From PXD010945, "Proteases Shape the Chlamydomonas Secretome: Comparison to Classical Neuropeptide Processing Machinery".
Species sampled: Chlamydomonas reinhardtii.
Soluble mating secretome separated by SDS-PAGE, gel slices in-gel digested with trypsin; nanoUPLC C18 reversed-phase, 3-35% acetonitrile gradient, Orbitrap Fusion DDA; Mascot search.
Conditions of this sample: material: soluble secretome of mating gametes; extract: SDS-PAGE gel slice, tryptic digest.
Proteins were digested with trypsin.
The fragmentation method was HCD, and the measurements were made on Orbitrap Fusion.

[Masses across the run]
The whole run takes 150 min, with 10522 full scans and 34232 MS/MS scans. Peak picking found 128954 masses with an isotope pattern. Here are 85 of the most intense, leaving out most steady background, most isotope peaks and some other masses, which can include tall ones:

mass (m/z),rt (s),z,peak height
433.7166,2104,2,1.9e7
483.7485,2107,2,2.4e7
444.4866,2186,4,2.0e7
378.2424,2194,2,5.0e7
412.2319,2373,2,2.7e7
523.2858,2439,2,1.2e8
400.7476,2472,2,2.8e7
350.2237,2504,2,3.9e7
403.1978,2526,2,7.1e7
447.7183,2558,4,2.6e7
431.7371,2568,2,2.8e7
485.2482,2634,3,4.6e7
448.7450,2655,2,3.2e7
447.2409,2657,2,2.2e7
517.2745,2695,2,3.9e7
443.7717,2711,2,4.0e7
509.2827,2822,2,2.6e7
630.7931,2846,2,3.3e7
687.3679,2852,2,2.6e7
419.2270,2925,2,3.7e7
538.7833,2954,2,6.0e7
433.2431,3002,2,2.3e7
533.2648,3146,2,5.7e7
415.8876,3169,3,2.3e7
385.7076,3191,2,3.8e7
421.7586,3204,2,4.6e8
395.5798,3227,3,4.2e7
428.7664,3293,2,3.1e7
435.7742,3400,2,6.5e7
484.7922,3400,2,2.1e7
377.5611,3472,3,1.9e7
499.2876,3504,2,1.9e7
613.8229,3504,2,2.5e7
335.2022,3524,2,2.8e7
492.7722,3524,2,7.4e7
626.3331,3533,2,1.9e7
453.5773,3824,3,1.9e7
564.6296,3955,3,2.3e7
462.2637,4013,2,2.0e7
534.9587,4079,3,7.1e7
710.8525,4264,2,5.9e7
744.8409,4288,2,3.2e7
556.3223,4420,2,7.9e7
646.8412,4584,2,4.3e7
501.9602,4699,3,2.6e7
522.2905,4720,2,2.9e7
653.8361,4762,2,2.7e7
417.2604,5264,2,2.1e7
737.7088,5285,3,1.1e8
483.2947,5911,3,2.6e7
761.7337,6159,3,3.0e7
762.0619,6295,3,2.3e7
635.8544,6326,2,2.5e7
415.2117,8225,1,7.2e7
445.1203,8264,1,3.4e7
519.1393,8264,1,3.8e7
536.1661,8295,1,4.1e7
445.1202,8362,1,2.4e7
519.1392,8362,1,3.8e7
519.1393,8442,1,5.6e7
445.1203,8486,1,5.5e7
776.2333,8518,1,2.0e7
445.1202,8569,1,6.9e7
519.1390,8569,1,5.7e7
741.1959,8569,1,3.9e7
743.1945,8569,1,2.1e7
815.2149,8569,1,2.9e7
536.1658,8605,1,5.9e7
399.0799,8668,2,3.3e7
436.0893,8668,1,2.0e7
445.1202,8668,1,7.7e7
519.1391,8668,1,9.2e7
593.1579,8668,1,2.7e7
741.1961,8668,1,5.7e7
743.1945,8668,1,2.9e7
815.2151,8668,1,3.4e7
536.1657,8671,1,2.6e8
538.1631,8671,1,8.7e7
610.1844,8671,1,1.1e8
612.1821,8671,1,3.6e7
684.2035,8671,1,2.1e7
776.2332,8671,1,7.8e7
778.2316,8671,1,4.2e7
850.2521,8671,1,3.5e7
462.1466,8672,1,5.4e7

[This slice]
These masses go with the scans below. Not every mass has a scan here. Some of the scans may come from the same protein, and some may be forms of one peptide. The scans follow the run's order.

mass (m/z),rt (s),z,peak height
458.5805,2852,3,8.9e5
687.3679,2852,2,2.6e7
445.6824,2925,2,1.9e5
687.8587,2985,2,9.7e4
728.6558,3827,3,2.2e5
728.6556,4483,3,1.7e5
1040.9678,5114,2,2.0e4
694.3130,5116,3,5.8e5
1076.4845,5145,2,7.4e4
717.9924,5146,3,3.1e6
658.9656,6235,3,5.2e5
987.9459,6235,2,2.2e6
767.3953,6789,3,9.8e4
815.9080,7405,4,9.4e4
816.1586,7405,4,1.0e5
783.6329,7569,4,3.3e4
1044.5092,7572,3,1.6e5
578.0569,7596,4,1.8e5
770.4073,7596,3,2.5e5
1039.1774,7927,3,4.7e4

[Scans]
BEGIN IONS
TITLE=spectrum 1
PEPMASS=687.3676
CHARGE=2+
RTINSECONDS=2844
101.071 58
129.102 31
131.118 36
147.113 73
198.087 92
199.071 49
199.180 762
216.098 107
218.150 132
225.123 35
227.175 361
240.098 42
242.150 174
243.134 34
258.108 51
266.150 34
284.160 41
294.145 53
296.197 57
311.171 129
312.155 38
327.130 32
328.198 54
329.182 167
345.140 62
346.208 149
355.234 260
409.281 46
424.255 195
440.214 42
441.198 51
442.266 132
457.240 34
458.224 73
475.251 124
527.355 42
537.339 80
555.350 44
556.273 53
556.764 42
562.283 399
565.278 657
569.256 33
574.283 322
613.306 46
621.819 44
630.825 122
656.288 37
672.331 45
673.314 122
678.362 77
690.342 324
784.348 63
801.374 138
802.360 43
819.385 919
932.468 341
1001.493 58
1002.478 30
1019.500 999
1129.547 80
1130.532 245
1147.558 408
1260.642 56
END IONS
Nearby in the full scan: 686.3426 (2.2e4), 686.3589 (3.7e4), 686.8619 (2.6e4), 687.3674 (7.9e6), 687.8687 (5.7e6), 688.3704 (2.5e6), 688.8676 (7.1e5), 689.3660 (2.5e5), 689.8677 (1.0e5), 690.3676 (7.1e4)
Proposed sequence: ILQSIEQSEQAK, 99%
Explained peaks:
147.11 → y1
218.15 → y2
346.21 → y3
475.25 → y4
562.28 → y5
690.34 → y6
819.39 → y7
932.47 → y8
1019.50 → y9
1147.56 → y10
574.28 → y10^2+
1260.64 → y11
630.83 → y11^2+
227.18 → b2
355.23 → b3
442.27 → b4
555.35 → b5
129.10 → y1-H2O
328.20 → y3-H2O
329.18 → y3-NH3
457.24 → y4-H2O
458.22 → y4-NH3
672.33 → y6-H2O
673.31 → y6-NH3
801.37 → y7-H2O
802.36 → y7-NH3
1001.49 → y9-H2O
1002.48 → y9-NH3
1129.55 → y10-H2O
1130.53 → y10-NH3
565.28 → y10-H2O^2+
621.82 → y11-H2O^2+
424.26 → b4-H2O
537.34 → b5-H2O
199.18 → a2
527.36 → a5
678.36 → prec-H2O^2+
198.09 → int(QS-H2O)
216.10 → int(QS)
225.12 → int(IE-H2O)
240.10 → int(EQ-H2O)
242.15 → int(LQ)
243.13 → int(IE)
258.11 → int(EQ)
327.13 → int(EQS-H2O)
345.14 → int(EQS)
101.07 → immonium Q

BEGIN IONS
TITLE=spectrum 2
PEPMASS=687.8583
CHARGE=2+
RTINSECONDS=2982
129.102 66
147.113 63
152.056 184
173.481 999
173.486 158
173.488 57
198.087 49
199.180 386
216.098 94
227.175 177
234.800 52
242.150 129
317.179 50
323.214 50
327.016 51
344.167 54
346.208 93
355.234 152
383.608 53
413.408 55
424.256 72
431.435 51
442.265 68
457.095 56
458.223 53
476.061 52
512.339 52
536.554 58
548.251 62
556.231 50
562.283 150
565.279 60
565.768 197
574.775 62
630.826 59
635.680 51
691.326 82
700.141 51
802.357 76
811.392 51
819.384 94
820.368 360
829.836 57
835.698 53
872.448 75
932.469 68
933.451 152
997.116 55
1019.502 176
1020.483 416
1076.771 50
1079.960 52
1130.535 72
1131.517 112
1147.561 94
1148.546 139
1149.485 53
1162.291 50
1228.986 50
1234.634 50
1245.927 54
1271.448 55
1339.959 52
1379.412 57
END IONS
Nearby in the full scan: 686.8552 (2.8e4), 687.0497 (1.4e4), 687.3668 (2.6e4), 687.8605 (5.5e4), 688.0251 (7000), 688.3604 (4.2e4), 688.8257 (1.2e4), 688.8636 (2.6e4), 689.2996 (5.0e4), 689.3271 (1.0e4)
Compared with scan 1, the neutral mass is about 0.98 Da heavier. The peaks in common include scan 1's b2, b3, b4, y1, y3 and y5. Shifted by that mass: that scan's y6 to 691.33, y7 to 820.37, y8 to 933.45, y9 to 1020.48, y10 to 1148.55.
Proposed sequence: ILQSIEQ[Deamidated]SEQAK, 99%
Explained peaks:
147.11 → y1
346.21 → y3
562.28 → y5
691.33 → y6
820.37 → y7
933.45 → y8
1020.48 → y9
1148.55 → y10
574.78 → y10^2+
227.18 → b2
355.23 → b3
442.27 → b4
129.10 → y1-H2O
458.22 → y4-NH3
802.36 → y7-H2O
1130.54 → y10-H2O
1131.52 → y10-NH3
565.77 → y10-H2O^2+
424.26 → b4-H2O
199.18 → a2
198.09 → int(QS-H2O)
216.10 → int(QS)
242.15 → int(LQ)

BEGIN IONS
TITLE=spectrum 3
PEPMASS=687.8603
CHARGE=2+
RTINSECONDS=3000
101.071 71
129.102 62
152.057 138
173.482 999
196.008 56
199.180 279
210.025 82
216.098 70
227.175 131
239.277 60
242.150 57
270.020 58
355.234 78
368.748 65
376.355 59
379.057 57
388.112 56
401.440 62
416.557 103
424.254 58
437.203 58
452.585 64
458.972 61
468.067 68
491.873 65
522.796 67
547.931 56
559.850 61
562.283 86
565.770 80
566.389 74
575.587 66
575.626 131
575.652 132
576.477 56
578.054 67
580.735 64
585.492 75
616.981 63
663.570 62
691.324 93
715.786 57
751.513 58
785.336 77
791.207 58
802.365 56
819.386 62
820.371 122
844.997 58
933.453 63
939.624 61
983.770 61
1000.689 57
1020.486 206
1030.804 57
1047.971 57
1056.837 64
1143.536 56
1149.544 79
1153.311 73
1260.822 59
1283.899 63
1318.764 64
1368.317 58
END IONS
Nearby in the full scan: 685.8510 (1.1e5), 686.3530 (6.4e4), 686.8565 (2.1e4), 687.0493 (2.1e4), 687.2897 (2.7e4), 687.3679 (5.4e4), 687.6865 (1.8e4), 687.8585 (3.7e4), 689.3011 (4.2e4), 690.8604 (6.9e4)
The same precursor as scan 2 and at about the same time. The peaks in common include scan 2's b2, b3, y5, y6, y7, y8 and y9.
Proposed sequence: ILQSIEQ[Deamidated]SEQAK, 95%
Explained peaks:
562.28 → y5
691.32 → y6
820.37 → y7
933.45 → y8
1020.49 → y9
227.18 → b2
355.23 → b3
129.10 → y1-H2O
802.37 → y7-H2O
565.77 → y10-H2O^2+
424.25 → b4-H2O
199.18 → a2
101.07 → immonium Q

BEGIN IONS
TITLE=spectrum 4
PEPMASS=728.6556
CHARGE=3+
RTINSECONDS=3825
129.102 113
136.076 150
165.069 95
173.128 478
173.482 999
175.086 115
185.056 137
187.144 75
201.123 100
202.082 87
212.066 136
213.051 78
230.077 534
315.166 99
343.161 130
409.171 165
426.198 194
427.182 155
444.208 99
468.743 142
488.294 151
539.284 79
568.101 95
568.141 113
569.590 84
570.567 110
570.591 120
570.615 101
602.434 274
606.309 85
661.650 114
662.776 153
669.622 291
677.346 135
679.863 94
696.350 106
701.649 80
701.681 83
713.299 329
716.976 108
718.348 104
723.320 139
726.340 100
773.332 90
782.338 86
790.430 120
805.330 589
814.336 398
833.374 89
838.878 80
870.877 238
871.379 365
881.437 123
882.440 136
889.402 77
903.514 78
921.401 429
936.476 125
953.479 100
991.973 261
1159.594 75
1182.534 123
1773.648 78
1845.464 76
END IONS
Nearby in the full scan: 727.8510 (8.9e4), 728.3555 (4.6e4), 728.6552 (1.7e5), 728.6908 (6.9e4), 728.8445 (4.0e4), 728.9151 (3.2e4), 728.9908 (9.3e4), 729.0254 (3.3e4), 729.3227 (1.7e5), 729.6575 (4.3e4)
Proposed sequence: DNLTLW[Oxidation]TSEM[Oxidation]QDDDKNRA, 90%
Explained peaks:
488.29 → y4
718.35 → y6
833.37 → y7
662.78 → y11^2+
713.30 → y12^2+
814.34 → y13^2+
870.88 → y14^2+
921.40 → y15^2+
230.08 → b2
343.16 → b3
444.21 → b4
782.34 → y13-CH4SO^2+
805.33 → y13-H2O^2+
838.88 → y14-CH4SO^2+
889.40 → y15-CH4SO^2+
212.07 → b2-H2O
213.05 → b2-NH3
426.20 → b4-H2O
427.18 → b4-NH3
539.28 → b5-H2O
202.08 → a2
315.17 → a3
871.38 → y14^2+ M+1

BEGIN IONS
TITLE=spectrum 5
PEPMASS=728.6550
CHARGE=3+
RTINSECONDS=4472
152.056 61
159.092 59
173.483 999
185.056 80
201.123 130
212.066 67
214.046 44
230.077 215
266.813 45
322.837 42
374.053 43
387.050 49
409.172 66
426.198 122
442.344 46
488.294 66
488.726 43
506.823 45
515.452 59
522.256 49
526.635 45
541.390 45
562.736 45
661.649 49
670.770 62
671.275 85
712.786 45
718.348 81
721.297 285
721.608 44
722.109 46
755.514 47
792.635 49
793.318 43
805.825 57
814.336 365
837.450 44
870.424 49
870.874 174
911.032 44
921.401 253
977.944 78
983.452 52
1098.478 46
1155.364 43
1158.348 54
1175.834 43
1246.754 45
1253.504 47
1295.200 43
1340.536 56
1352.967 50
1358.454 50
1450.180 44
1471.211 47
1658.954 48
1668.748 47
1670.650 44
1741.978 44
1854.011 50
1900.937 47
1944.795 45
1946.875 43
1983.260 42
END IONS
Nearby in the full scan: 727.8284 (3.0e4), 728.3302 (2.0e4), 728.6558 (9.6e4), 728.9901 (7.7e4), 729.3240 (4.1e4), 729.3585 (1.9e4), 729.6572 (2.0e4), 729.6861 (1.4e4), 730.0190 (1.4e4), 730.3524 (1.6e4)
The same precursor as scan 4, but 11 min later. A modification may sit on another residue here, which would move the fragments between the two sites. Recurring here: scan 4's b2, y4, y6, y13^2+, y14^2+ and y15^2+.
Proposed sequence: DNLTLWTSEM[Dioxidation]QDDDKNRA, 85%
Explained peaks:
488.29 → y4
718.35 → y6
562.74 → y9^2+
1253.50 → y10
1340.54 → y11
670.77 → y11^2+
721.30 → y12^2+
814.34 → y13^2+
870.87 → y14^2+
921.40 → y15^2+
977.94 → y16^2+
230.08 → b2
712.79 → y12-NH3^2+
805.83 → y13-NH3^2+
212.07 → b2-H2O
426.20 → b4-H2O
159.09 → immonium W
671.28 → y11^2+ M+1

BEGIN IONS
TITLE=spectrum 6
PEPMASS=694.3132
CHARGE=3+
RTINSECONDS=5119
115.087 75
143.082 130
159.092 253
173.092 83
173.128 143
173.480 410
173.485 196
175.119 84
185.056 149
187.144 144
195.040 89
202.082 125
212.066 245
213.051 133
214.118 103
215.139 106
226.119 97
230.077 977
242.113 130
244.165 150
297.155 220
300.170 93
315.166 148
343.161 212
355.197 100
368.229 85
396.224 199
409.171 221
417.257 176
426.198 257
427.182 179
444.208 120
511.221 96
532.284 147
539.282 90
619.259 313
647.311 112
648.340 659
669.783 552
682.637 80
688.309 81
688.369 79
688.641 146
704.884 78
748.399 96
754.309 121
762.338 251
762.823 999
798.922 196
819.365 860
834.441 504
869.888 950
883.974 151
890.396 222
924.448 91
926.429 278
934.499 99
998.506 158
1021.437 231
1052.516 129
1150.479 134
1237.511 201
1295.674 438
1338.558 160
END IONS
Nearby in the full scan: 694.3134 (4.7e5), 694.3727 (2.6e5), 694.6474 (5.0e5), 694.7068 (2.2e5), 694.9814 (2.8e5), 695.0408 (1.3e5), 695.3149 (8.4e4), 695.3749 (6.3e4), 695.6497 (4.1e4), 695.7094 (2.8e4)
Against scan 5, the neutral mass is about 103.03 Da lighter. Recurring here: that scan's b2. Moved by the same mass, divided by the ion's charge: that scan's y9^2+ to 511.22 (y8^2+ here), y10 to 1150.48 (y9 here), y11 to 1237.51 (y10 here), y11^2+ to 619.26 (y10^2+ here), y12^2+ to 669.78 (y11^2+ here).
Proposed sequence: DNLTLWTSEMQDDDKNR, 99%
Explained peaks:
175.12 → y1
417.26 → y3
532.28 → y4
647.31 → y5
762.34 → y6
890.40 → y7
1021.44 → y8
511.22 → y8^2+
1150.48 → y9
1237.51 → y10
619.26 → y10^2+
1338.56 → y11
669.78 → y11^2+
762.82 → y12^2+
819.37 → y13^2+
869.89 → y14^2+
926.43 → y15^2+
230.08 → b2
343.16 → b3
444.21 → b4
754.31 → y12-NH3^2+
212.07 → b2-H2O
213.05 → b2-NH3
426.20 → b4-H2O
427.18 → b4-NH3
539.28 → b5-H2O
202.08 → a2
315.17 → a3
688.31 → prec-H2O^3+
688.64 → prec-NH3^3+
187.14 → int(LT-CO)
215.14 → int(LT)
300.17 → int(LW)
159.09 → immonium W

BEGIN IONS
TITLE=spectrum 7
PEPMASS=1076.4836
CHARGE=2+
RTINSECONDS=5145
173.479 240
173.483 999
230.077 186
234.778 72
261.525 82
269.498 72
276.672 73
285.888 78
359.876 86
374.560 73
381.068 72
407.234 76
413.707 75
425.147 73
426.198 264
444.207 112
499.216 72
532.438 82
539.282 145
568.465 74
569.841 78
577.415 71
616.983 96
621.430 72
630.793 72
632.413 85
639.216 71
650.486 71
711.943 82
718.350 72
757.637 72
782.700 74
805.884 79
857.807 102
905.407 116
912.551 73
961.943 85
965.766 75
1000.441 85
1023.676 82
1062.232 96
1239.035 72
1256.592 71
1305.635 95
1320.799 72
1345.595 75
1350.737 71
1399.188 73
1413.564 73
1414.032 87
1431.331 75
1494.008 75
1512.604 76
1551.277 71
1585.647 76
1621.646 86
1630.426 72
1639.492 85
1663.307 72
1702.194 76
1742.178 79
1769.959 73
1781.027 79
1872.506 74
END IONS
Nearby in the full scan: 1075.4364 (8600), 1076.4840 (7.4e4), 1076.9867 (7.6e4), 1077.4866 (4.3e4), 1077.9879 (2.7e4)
Against scan 5, the neutral mass is about 31.99 Da lighter. Recurring here: scan 5's b2 and y6. Shifted by that mass, divided by the ion's charge: that scan's y15^2+ to 905.41, y16^2+ to 961.94.
Proposed sequence: DNLTLWTSEMQDDDKNRA, 60%
Explained peaks:
718.35 → y6
905.41 → y15^2+
961.94 → y16^2+
230.08 → b2
444.21 → b4
426.20 → b4-H2O
539.28 → b5-H2O

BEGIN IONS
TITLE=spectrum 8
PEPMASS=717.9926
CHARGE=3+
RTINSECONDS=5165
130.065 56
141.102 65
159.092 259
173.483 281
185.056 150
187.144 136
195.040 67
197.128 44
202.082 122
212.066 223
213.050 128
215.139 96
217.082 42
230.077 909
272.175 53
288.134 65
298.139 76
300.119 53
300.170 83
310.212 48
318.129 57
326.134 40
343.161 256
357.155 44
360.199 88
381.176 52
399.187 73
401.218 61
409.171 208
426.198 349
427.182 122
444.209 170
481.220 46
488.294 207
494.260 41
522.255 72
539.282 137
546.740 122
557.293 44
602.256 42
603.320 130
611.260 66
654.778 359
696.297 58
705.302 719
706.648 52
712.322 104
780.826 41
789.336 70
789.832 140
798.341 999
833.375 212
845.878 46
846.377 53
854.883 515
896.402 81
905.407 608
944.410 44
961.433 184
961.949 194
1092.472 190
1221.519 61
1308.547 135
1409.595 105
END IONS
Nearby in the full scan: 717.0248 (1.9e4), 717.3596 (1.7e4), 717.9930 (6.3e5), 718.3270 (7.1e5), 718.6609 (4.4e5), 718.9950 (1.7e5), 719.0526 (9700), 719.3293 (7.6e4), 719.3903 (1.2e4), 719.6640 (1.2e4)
Compared with scan 5, the neutral mass is about 31.99 Da lighter. The peaks in common include that scan's b2 and y4. Shifted by that mass, divided by the ion's charge: that scan's y9^2+ to 546.74, y10 to 1221.52, y11 to 1308.55, y11^2+ to 654.78, y12^2+ to 705.30.
Proposed sequence: DNLTLWTSEMQDDDKNRA, 99%
Explained peaks:
360.20 → y3
488.29 → y4
603.32 → y5
833.38 → y7
961.43 → y8
481.22 → y8^2+
1092.47 → y9
546.74 → y9^2+
1221.52 → y10
611.26 → y10^2+
1308.55 → y11
654.78 → y11^2+
1409.60 → y12
705.30 → y12^2+
798.34 → y13^2+
854.88 → y14^2+
905.41 → y15^2+
961.95 → y16^2+
230.08 → b2
343.16 → b3
444.21 → b4
557.29 → b5
944.41 → y8-NH3
602.26 → y10-H2O^2+
696.30 → y12-H2O^2+
789.34 → y13-H2O^2+
789.83 → y13-NH3^2+
845.88 → y14-H2O^2+
846.38 → y14-NH3^2+
896.40 → y15-H2O^2+
212.07 → b2-H2O
213.05 → b2-NH3
326.13 → b3-NH3
426.20 → b4-H2O
427.18 → b4-NH3
539.28 → b5-H2O
202.08 → a2
712.32 → prec-NH3^3+
187.14 → int(LT-CO)
197.13 → int(LT-H2O)
215.14 → int(LT)
217.08 → int(SE)
272.18 → int(LW-CO)
288.13 → int(WT)
300.12 → int(TSE-H2O)
300.17 → int(LW)
318.13 → int(TSE)
401.22 → int(TLW)
159.09 → immonium W

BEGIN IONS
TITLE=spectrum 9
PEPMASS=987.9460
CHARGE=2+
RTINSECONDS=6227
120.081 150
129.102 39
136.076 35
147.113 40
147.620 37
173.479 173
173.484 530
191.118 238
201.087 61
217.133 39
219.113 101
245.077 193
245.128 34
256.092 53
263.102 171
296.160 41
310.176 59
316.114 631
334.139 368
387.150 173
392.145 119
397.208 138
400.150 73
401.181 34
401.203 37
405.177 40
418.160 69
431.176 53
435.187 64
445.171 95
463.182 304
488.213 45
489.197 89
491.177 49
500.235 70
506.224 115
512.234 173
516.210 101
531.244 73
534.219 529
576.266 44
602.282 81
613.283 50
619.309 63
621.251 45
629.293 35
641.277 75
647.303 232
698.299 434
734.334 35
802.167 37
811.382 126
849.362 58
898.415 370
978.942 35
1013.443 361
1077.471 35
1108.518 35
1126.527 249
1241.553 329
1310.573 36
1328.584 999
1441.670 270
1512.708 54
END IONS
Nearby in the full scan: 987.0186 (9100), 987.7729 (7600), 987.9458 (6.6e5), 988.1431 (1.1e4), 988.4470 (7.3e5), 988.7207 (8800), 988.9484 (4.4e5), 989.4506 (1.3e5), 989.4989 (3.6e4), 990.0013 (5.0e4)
Proposed sequence: AFDEAISDLDSLGEDSYK, 99%
Explained peaks:
147.11 → y1
310.18 → y2
397.21 → y3
512.23 → y4
641.28 → y5
698.30 → y6
811.38 → y7
898.42 → y8
1013.44 → y9
1126.53 → y10
1241.55 → y11
1328.58 → y12
1441.67 → y13
1512.71 → y14
219.11 → b2
334.14 → b3
463.18 → b4
534.22 → b5
647.30 → b6
734.33 → b7
849.36 → b8
1077.47 → b10
129.10 → y1-H2O
1108.52 → y10-H2O
1310.57 → y12-H2O
445.17 → b4-H2O
516.21 → b5-H2O
629.29 → b6-H2O
191.12 → a2
435.19 → a4
506.22 → a5
619.31 → a6
978.94 → prec-H2O^2+
201.09 → int(EA)
245.08 → int(DE)
263.10 → int(FD)
316.11 → int(DEA)
392.15 → int(FDE)
401.20 → int(EAIS)
431.18 → int(SDLD)
120.08 → immonium F
136.08 → immonium Y

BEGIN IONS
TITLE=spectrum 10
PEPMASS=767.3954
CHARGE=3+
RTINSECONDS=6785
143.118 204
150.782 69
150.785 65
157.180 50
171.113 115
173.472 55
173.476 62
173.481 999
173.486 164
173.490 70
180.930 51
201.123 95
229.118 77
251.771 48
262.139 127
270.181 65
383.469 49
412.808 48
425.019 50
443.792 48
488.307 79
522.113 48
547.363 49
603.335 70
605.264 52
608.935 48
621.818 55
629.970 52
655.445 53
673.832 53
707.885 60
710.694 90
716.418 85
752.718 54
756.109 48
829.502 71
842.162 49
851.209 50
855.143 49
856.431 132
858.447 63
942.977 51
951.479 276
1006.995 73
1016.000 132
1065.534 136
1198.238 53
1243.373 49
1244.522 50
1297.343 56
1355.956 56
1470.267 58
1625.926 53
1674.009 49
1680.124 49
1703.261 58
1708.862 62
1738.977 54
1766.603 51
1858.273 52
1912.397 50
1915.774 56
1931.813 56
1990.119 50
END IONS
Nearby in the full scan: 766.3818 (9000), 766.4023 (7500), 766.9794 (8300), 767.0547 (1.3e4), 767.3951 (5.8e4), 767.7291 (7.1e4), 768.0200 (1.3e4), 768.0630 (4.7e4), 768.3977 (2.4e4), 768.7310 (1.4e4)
Proposed sequence: AVVEGELDKIC[Trioxidation]HEILDLLDK, 35%
Explained peaks:
262.14 → y2
488.31 → y4
603.34 → y5
716.42 → y6
829.50 → y7
858.45 → y14^2+
951.48 → y16^2+
1016.00 → y17^2+
1065.53 → y18^2+
710.69 → y18^3+
171.11 → b2
270.18 → b3
1007.00 → y17-H2O^2+
143.12 → a2

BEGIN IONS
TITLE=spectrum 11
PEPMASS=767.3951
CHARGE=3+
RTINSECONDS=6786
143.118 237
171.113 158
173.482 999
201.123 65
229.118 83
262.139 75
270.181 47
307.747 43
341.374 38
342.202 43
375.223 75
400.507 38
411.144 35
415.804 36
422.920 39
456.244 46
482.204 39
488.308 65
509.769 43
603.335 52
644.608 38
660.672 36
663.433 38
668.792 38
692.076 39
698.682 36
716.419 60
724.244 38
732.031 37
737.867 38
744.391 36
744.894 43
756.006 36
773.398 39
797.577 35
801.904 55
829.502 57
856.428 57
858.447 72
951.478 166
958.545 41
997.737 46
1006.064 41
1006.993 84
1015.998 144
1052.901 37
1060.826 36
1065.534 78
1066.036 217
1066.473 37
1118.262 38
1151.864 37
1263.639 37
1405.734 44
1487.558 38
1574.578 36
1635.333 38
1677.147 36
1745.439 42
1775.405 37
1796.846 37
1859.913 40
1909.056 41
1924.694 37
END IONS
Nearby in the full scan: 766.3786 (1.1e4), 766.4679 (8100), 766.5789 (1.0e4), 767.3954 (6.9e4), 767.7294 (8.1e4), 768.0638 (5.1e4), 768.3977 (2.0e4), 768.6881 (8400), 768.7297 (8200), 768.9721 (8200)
Proposed sequence: AVVEGELDKIC[Trioxidation]HEILDLLDK, 80%
Explained peaks:
262.14 → y2
375.22 → y3
488.31 → y4
603.34 → y5
716.42 → y6
829.50 → y7
958.55 → y8
744.39 → y12^2+
801.90 → y13^2+
858.45 → y14^2+
951.48 → y16^2+
1016.00 → y17^2+
1065.53 → y18^2+
171.11 → b2
270.18 → b3
456.24 → b5
1006.99 → y17-H2O^2+
143.12 → a2
342.20 → int(ILD)
744.89 → y12^2+ M+1

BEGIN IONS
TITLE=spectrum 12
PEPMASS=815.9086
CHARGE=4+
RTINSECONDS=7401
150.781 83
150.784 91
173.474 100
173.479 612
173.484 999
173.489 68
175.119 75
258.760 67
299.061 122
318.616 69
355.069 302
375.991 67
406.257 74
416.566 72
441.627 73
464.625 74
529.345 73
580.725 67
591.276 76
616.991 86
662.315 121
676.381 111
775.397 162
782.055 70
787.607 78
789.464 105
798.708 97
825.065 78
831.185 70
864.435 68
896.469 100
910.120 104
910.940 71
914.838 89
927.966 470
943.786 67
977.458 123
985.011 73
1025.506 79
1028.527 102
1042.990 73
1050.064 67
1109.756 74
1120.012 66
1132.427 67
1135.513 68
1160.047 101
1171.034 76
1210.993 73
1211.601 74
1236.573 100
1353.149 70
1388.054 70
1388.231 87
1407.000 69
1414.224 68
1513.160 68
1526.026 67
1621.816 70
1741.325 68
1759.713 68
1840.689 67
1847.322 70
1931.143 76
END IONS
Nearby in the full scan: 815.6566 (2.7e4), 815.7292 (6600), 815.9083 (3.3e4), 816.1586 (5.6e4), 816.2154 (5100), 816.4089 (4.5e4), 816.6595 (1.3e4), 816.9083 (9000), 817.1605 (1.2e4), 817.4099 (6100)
Proposed sequence: KAFDEAISDLDSLGEDSYKDSALIM[Oxidation]QLLR as its M+1 isotope, 90%
Explained peaks:
175.12 → y1
529.35 → y4
676.38 → y5
789.46 → y6
927.97 → y16^2+
591.28 → b5
662.32 → b6
775.40 → b7
977.46 → b9
1042.99 → b19^2+

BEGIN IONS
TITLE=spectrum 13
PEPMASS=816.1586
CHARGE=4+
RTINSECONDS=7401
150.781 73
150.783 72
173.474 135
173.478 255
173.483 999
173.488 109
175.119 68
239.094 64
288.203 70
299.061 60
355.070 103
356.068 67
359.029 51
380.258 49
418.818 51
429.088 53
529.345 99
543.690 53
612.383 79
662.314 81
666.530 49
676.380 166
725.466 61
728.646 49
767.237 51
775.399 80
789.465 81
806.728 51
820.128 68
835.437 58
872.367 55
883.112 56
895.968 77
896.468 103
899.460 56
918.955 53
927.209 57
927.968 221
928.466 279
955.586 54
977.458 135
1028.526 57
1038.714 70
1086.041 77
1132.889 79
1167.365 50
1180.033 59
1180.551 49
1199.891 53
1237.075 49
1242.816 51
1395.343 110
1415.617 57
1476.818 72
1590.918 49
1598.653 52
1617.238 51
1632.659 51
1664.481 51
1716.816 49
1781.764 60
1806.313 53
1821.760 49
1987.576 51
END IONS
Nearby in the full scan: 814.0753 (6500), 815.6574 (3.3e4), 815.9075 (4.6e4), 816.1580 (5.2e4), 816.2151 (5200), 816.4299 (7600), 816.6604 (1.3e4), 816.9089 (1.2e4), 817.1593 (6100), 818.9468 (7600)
Proposed sequence: KAFDEAISDLDSLGEDSYKDSALIM[Oxidation]QLLR as its M+2 isotope, 90%
Explained peaks:
175.12 → y1
288.20 → y2
529.35 → y4
676.38 → y5
789.47 → y6
899.46 → y15^2+
927.97 → y16^2+
662.31 → b6
775.40 → b7
977.46 → b9
612.38 → y5-CH4SO
725.47 → y6-CH4SO
895.97 → y16-CH4SO^2+
918.96 → y16-H2O^2+
896.47 → y16-CH4SO^2+ M+1
928.47 → y16^2+ M+1

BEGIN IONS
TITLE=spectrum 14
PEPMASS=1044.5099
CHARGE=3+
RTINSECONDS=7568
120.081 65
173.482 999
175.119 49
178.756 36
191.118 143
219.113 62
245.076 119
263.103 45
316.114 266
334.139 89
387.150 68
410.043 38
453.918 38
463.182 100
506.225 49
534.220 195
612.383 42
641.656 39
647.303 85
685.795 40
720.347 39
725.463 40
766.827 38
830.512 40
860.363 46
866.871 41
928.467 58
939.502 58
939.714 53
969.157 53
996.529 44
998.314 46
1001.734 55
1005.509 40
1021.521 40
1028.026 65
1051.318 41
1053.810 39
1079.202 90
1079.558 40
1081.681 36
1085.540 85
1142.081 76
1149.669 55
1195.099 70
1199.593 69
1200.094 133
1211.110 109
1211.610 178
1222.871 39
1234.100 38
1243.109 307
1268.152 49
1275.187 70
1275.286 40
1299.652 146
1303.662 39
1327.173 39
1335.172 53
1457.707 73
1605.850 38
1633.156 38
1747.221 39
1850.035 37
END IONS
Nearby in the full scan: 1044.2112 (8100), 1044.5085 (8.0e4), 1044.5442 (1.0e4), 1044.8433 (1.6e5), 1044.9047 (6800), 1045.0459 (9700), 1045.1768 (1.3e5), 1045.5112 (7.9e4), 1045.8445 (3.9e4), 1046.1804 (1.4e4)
Against scan 9, the neutral mass is about 1156.63 Da heavier. Recurring here: scan 9's b2, b3, b4, b5 and b6.
Proposed sequence: AFDEAISDLDSLGEDSYKDSALIM[Oxidation]QLLR, 90%
Explained peaks:
175.12 → y1
1028.03 → y18^2+
1085.54 → y19^2+
1142.08 → y20^2+
1199.59 → y21^2+
1243.11 → y22^2+
1299.65 → y23^2+
1335.17 → y24^2+
219.11 → b2
334.14 → b3
463.18 → b4
534.22 → b5
647.30 → b6
612.38 → y5-CH4SO
725.46 → y6-CH4SO
1211.11 → y22-CH4SO^2+
1234.10 → y22-H2O^2+
191.12 → a2
506.23 → a5
316.11 → int(DEA)
120.08 → immonium F
1200.09 → y21^2+ M+1
1211.61 → y22-CH4SO^2+ M+1

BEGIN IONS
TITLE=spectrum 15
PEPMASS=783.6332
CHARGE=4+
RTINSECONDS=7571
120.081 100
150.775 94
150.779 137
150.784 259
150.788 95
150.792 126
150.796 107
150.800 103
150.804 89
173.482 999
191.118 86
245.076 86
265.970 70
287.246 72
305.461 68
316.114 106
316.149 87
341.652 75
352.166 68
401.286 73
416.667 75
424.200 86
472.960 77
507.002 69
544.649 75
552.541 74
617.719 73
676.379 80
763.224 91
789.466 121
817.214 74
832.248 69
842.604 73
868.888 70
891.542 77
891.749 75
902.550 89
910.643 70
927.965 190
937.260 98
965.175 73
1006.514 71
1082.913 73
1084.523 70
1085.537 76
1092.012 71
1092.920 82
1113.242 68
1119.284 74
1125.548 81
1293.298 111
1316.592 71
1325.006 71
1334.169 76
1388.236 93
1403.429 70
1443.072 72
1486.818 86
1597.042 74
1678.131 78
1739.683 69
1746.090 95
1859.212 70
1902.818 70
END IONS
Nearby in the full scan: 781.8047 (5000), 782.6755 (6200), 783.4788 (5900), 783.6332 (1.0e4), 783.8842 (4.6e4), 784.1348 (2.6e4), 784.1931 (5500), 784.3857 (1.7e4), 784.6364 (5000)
Proposed sequence: AFDEAISDLDSLGEDSYKDSALIM[Oxidation]QLLR, 60%
Explained peaks:
401.29 → y3
676.38 → y5
789.47 → y6
902.55 → y7
927.97 → y16^2+
1085.54 → y19^2+
1316.59 → b13-H2O
191.12 → a2
120.08 → immonium F

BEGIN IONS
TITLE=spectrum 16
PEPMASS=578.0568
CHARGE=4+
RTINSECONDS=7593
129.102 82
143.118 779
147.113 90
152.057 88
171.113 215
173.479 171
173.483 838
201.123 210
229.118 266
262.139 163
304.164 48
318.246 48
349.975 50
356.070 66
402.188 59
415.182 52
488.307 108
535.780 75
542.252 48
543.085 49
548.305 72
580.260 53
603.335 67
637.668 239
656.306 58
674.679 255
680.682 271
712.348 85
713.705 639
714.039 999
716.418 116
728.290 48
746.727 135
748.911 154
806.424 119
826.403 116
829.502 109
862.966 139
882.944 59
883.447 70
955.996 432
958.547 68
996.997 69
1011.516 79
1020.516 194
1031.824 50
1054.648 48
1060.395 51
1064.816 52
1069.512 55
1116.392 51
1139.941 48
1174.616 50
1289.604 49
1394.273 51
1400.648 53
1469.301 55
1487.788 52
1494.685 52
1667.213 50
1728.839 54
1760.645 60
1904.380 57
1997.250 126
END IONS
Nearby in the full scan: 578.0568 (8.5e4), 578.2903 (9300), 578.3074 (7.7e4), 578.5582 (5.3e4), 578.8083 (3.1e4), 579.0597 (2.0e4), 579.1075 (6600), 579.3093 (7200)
Proposed sequence: AVVEGELDKIC[Carbamidomethyl]HEILDLLDK, 99%
Explained peaks:
147.11 → y1
262.14 → y2
488.31 → y4
603.34 → y5
716.42 → y6
829.50 → y7
958.55 → y8
548.31 → y9^2+
748.91 → y12^2+
806.42 → y13^2+
862.97 → y14^2+
956.00 → y16^2+
637.67 → y16^3+
1020.52 → y17^2+
680.68 → y17^3+
713.71 → y18^3+
746.73 → y19^3+
171.11 → b2
129.10 → y1-H2O
1011.52 → y17-H2O^2+
143.12 → a2
201.12 → int(VE-CO)
229.12 → int(VE)
415.18 → int(VEGE)
714.04 → y18^3+ M+1

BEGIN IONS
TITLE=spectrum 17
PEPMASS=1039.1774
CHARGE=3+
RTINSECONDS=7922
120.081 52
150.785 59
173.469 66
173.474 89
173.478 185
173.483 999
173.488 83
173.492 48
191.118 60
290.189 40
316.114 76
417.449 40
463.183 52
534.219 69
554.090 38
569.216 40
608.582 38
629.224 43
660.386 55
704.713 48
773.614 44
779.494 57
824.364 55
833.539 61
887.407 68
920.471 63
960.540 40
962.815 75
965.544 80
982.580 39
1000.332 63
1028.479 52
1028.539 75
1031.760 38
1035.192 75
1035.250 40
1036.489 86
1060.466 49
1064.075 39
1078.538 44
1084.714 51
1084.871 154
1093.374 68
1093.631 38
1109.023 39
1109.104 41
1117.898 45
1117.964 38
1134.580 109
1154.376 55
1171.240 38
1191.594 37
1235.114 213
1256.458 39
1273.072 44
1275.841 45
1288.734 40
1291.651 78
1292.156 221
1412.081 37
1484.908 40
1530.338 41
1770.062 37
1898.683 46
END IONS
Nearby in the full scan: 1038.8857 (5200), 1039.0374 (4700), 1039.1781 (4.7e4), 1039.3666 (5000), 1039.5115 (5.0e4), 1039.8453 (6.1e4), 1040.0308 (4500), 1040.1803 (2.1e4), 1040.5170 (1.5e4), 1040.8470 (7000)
Against scan 14, this peptide measures about 16.00 Da lighter. Shared peaks include that scan's b4 and b5. Shifted by that mass, divided by the ion's charge: scan 14's y21^2+ to 1191.59, y22^2+ to 1235.11, y23^2+ to 1291.65.
Proposed sequence: AFDEAISDLDSLGEDSYKDSALIMQLLR, 60%
Explained peaks:
660.39 → y5
1191.59 → y21^2+
1235.11 → y22^2+
1291.65 → y23^2+
463.18 → b4
534.22 → b5
191.12 → a2
120.08 → immonium F
1292.16 → y23^2+ M+1

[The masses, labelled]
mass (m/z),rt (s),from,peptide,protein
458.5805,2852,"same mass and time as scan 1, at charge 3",ILQSIEQSEQAK,erb14
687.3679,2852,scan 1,ILQSIEQSEQAK,erb14
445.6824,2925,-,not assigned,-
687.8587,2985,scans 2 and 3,ILQSIEQ[Deamidated]SEQAK,erb14
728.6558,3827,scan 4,DNLTLW[Oxidation]TSEM[Oxidation]QDDDKNRA,erb14
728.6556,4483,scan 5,DNLTLWTSEM[Dioxidation]QDDDKNRA,erb14
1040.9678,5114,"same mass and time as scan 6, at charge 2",DNLTLWTSEMQDDDKNR,erb14
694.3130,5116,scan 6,DNLTLWTSEMQDDDKNR,erb14
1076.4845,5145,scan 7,DNLTLWTSEMQDDDKNRA (uncertain),"erb14, if the peptide is right"
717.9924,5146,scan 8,DNLTLWTSEMQDDDKNRA,erb14
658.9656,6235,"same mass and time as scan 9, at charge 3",AFDEAISDLDSLGEDSYK,erb14
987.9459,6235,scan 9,AFDEAISDLDSLGEDSYK,erb14
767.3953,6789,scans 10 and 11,AVVEGELDKIC[Trioxidation]HEILDLLDK (uncertain),"erb14, if the peptide is right"
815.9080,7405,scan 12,KAFDEAISDLDSLGEDSYKDSALIM[Oxidation]QLLR as its M+1 isotope,erb14
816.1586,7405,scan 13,KAFDEAISDLDSLGEDSYKDSALIM[Oxidation]QLLR as its M+2 isotope,erb14
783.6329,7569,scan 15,AFDEAISDLDSLGEDSYKDSALIM[Oxidation]QLLR (uncertain),"erb14, if the peptide is right"
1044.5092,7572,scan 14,AFDEAISDLDSLGEDSYKDSALIM[Oxidation]QLLR,erb14
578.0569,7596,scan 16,AVVEGELDKIC[Carbamidomethyl]HEILDLLDK,erb14
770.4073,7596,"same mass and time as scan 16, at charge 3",AVVEGELDKIC[Carbamidomethyl]HEILDLLDK,erb14
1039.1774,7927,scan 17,AFDEAISDLDSLGEDSYKDSALIMQLLR (uncertain),"erb14, if the peptide is right"

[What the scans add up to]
- Scans 1, 2, 3, 4, 5, 6, 8, 9, 12, 13, 14 and 16: 7 peptides of 14-3-3-like protein (erb14, Q7X7A7). These scans cover residues 67-78, 92-111 and 201-247 of its 247 residues. Scans 7, 10, 11, 15 and 17 may belong here too.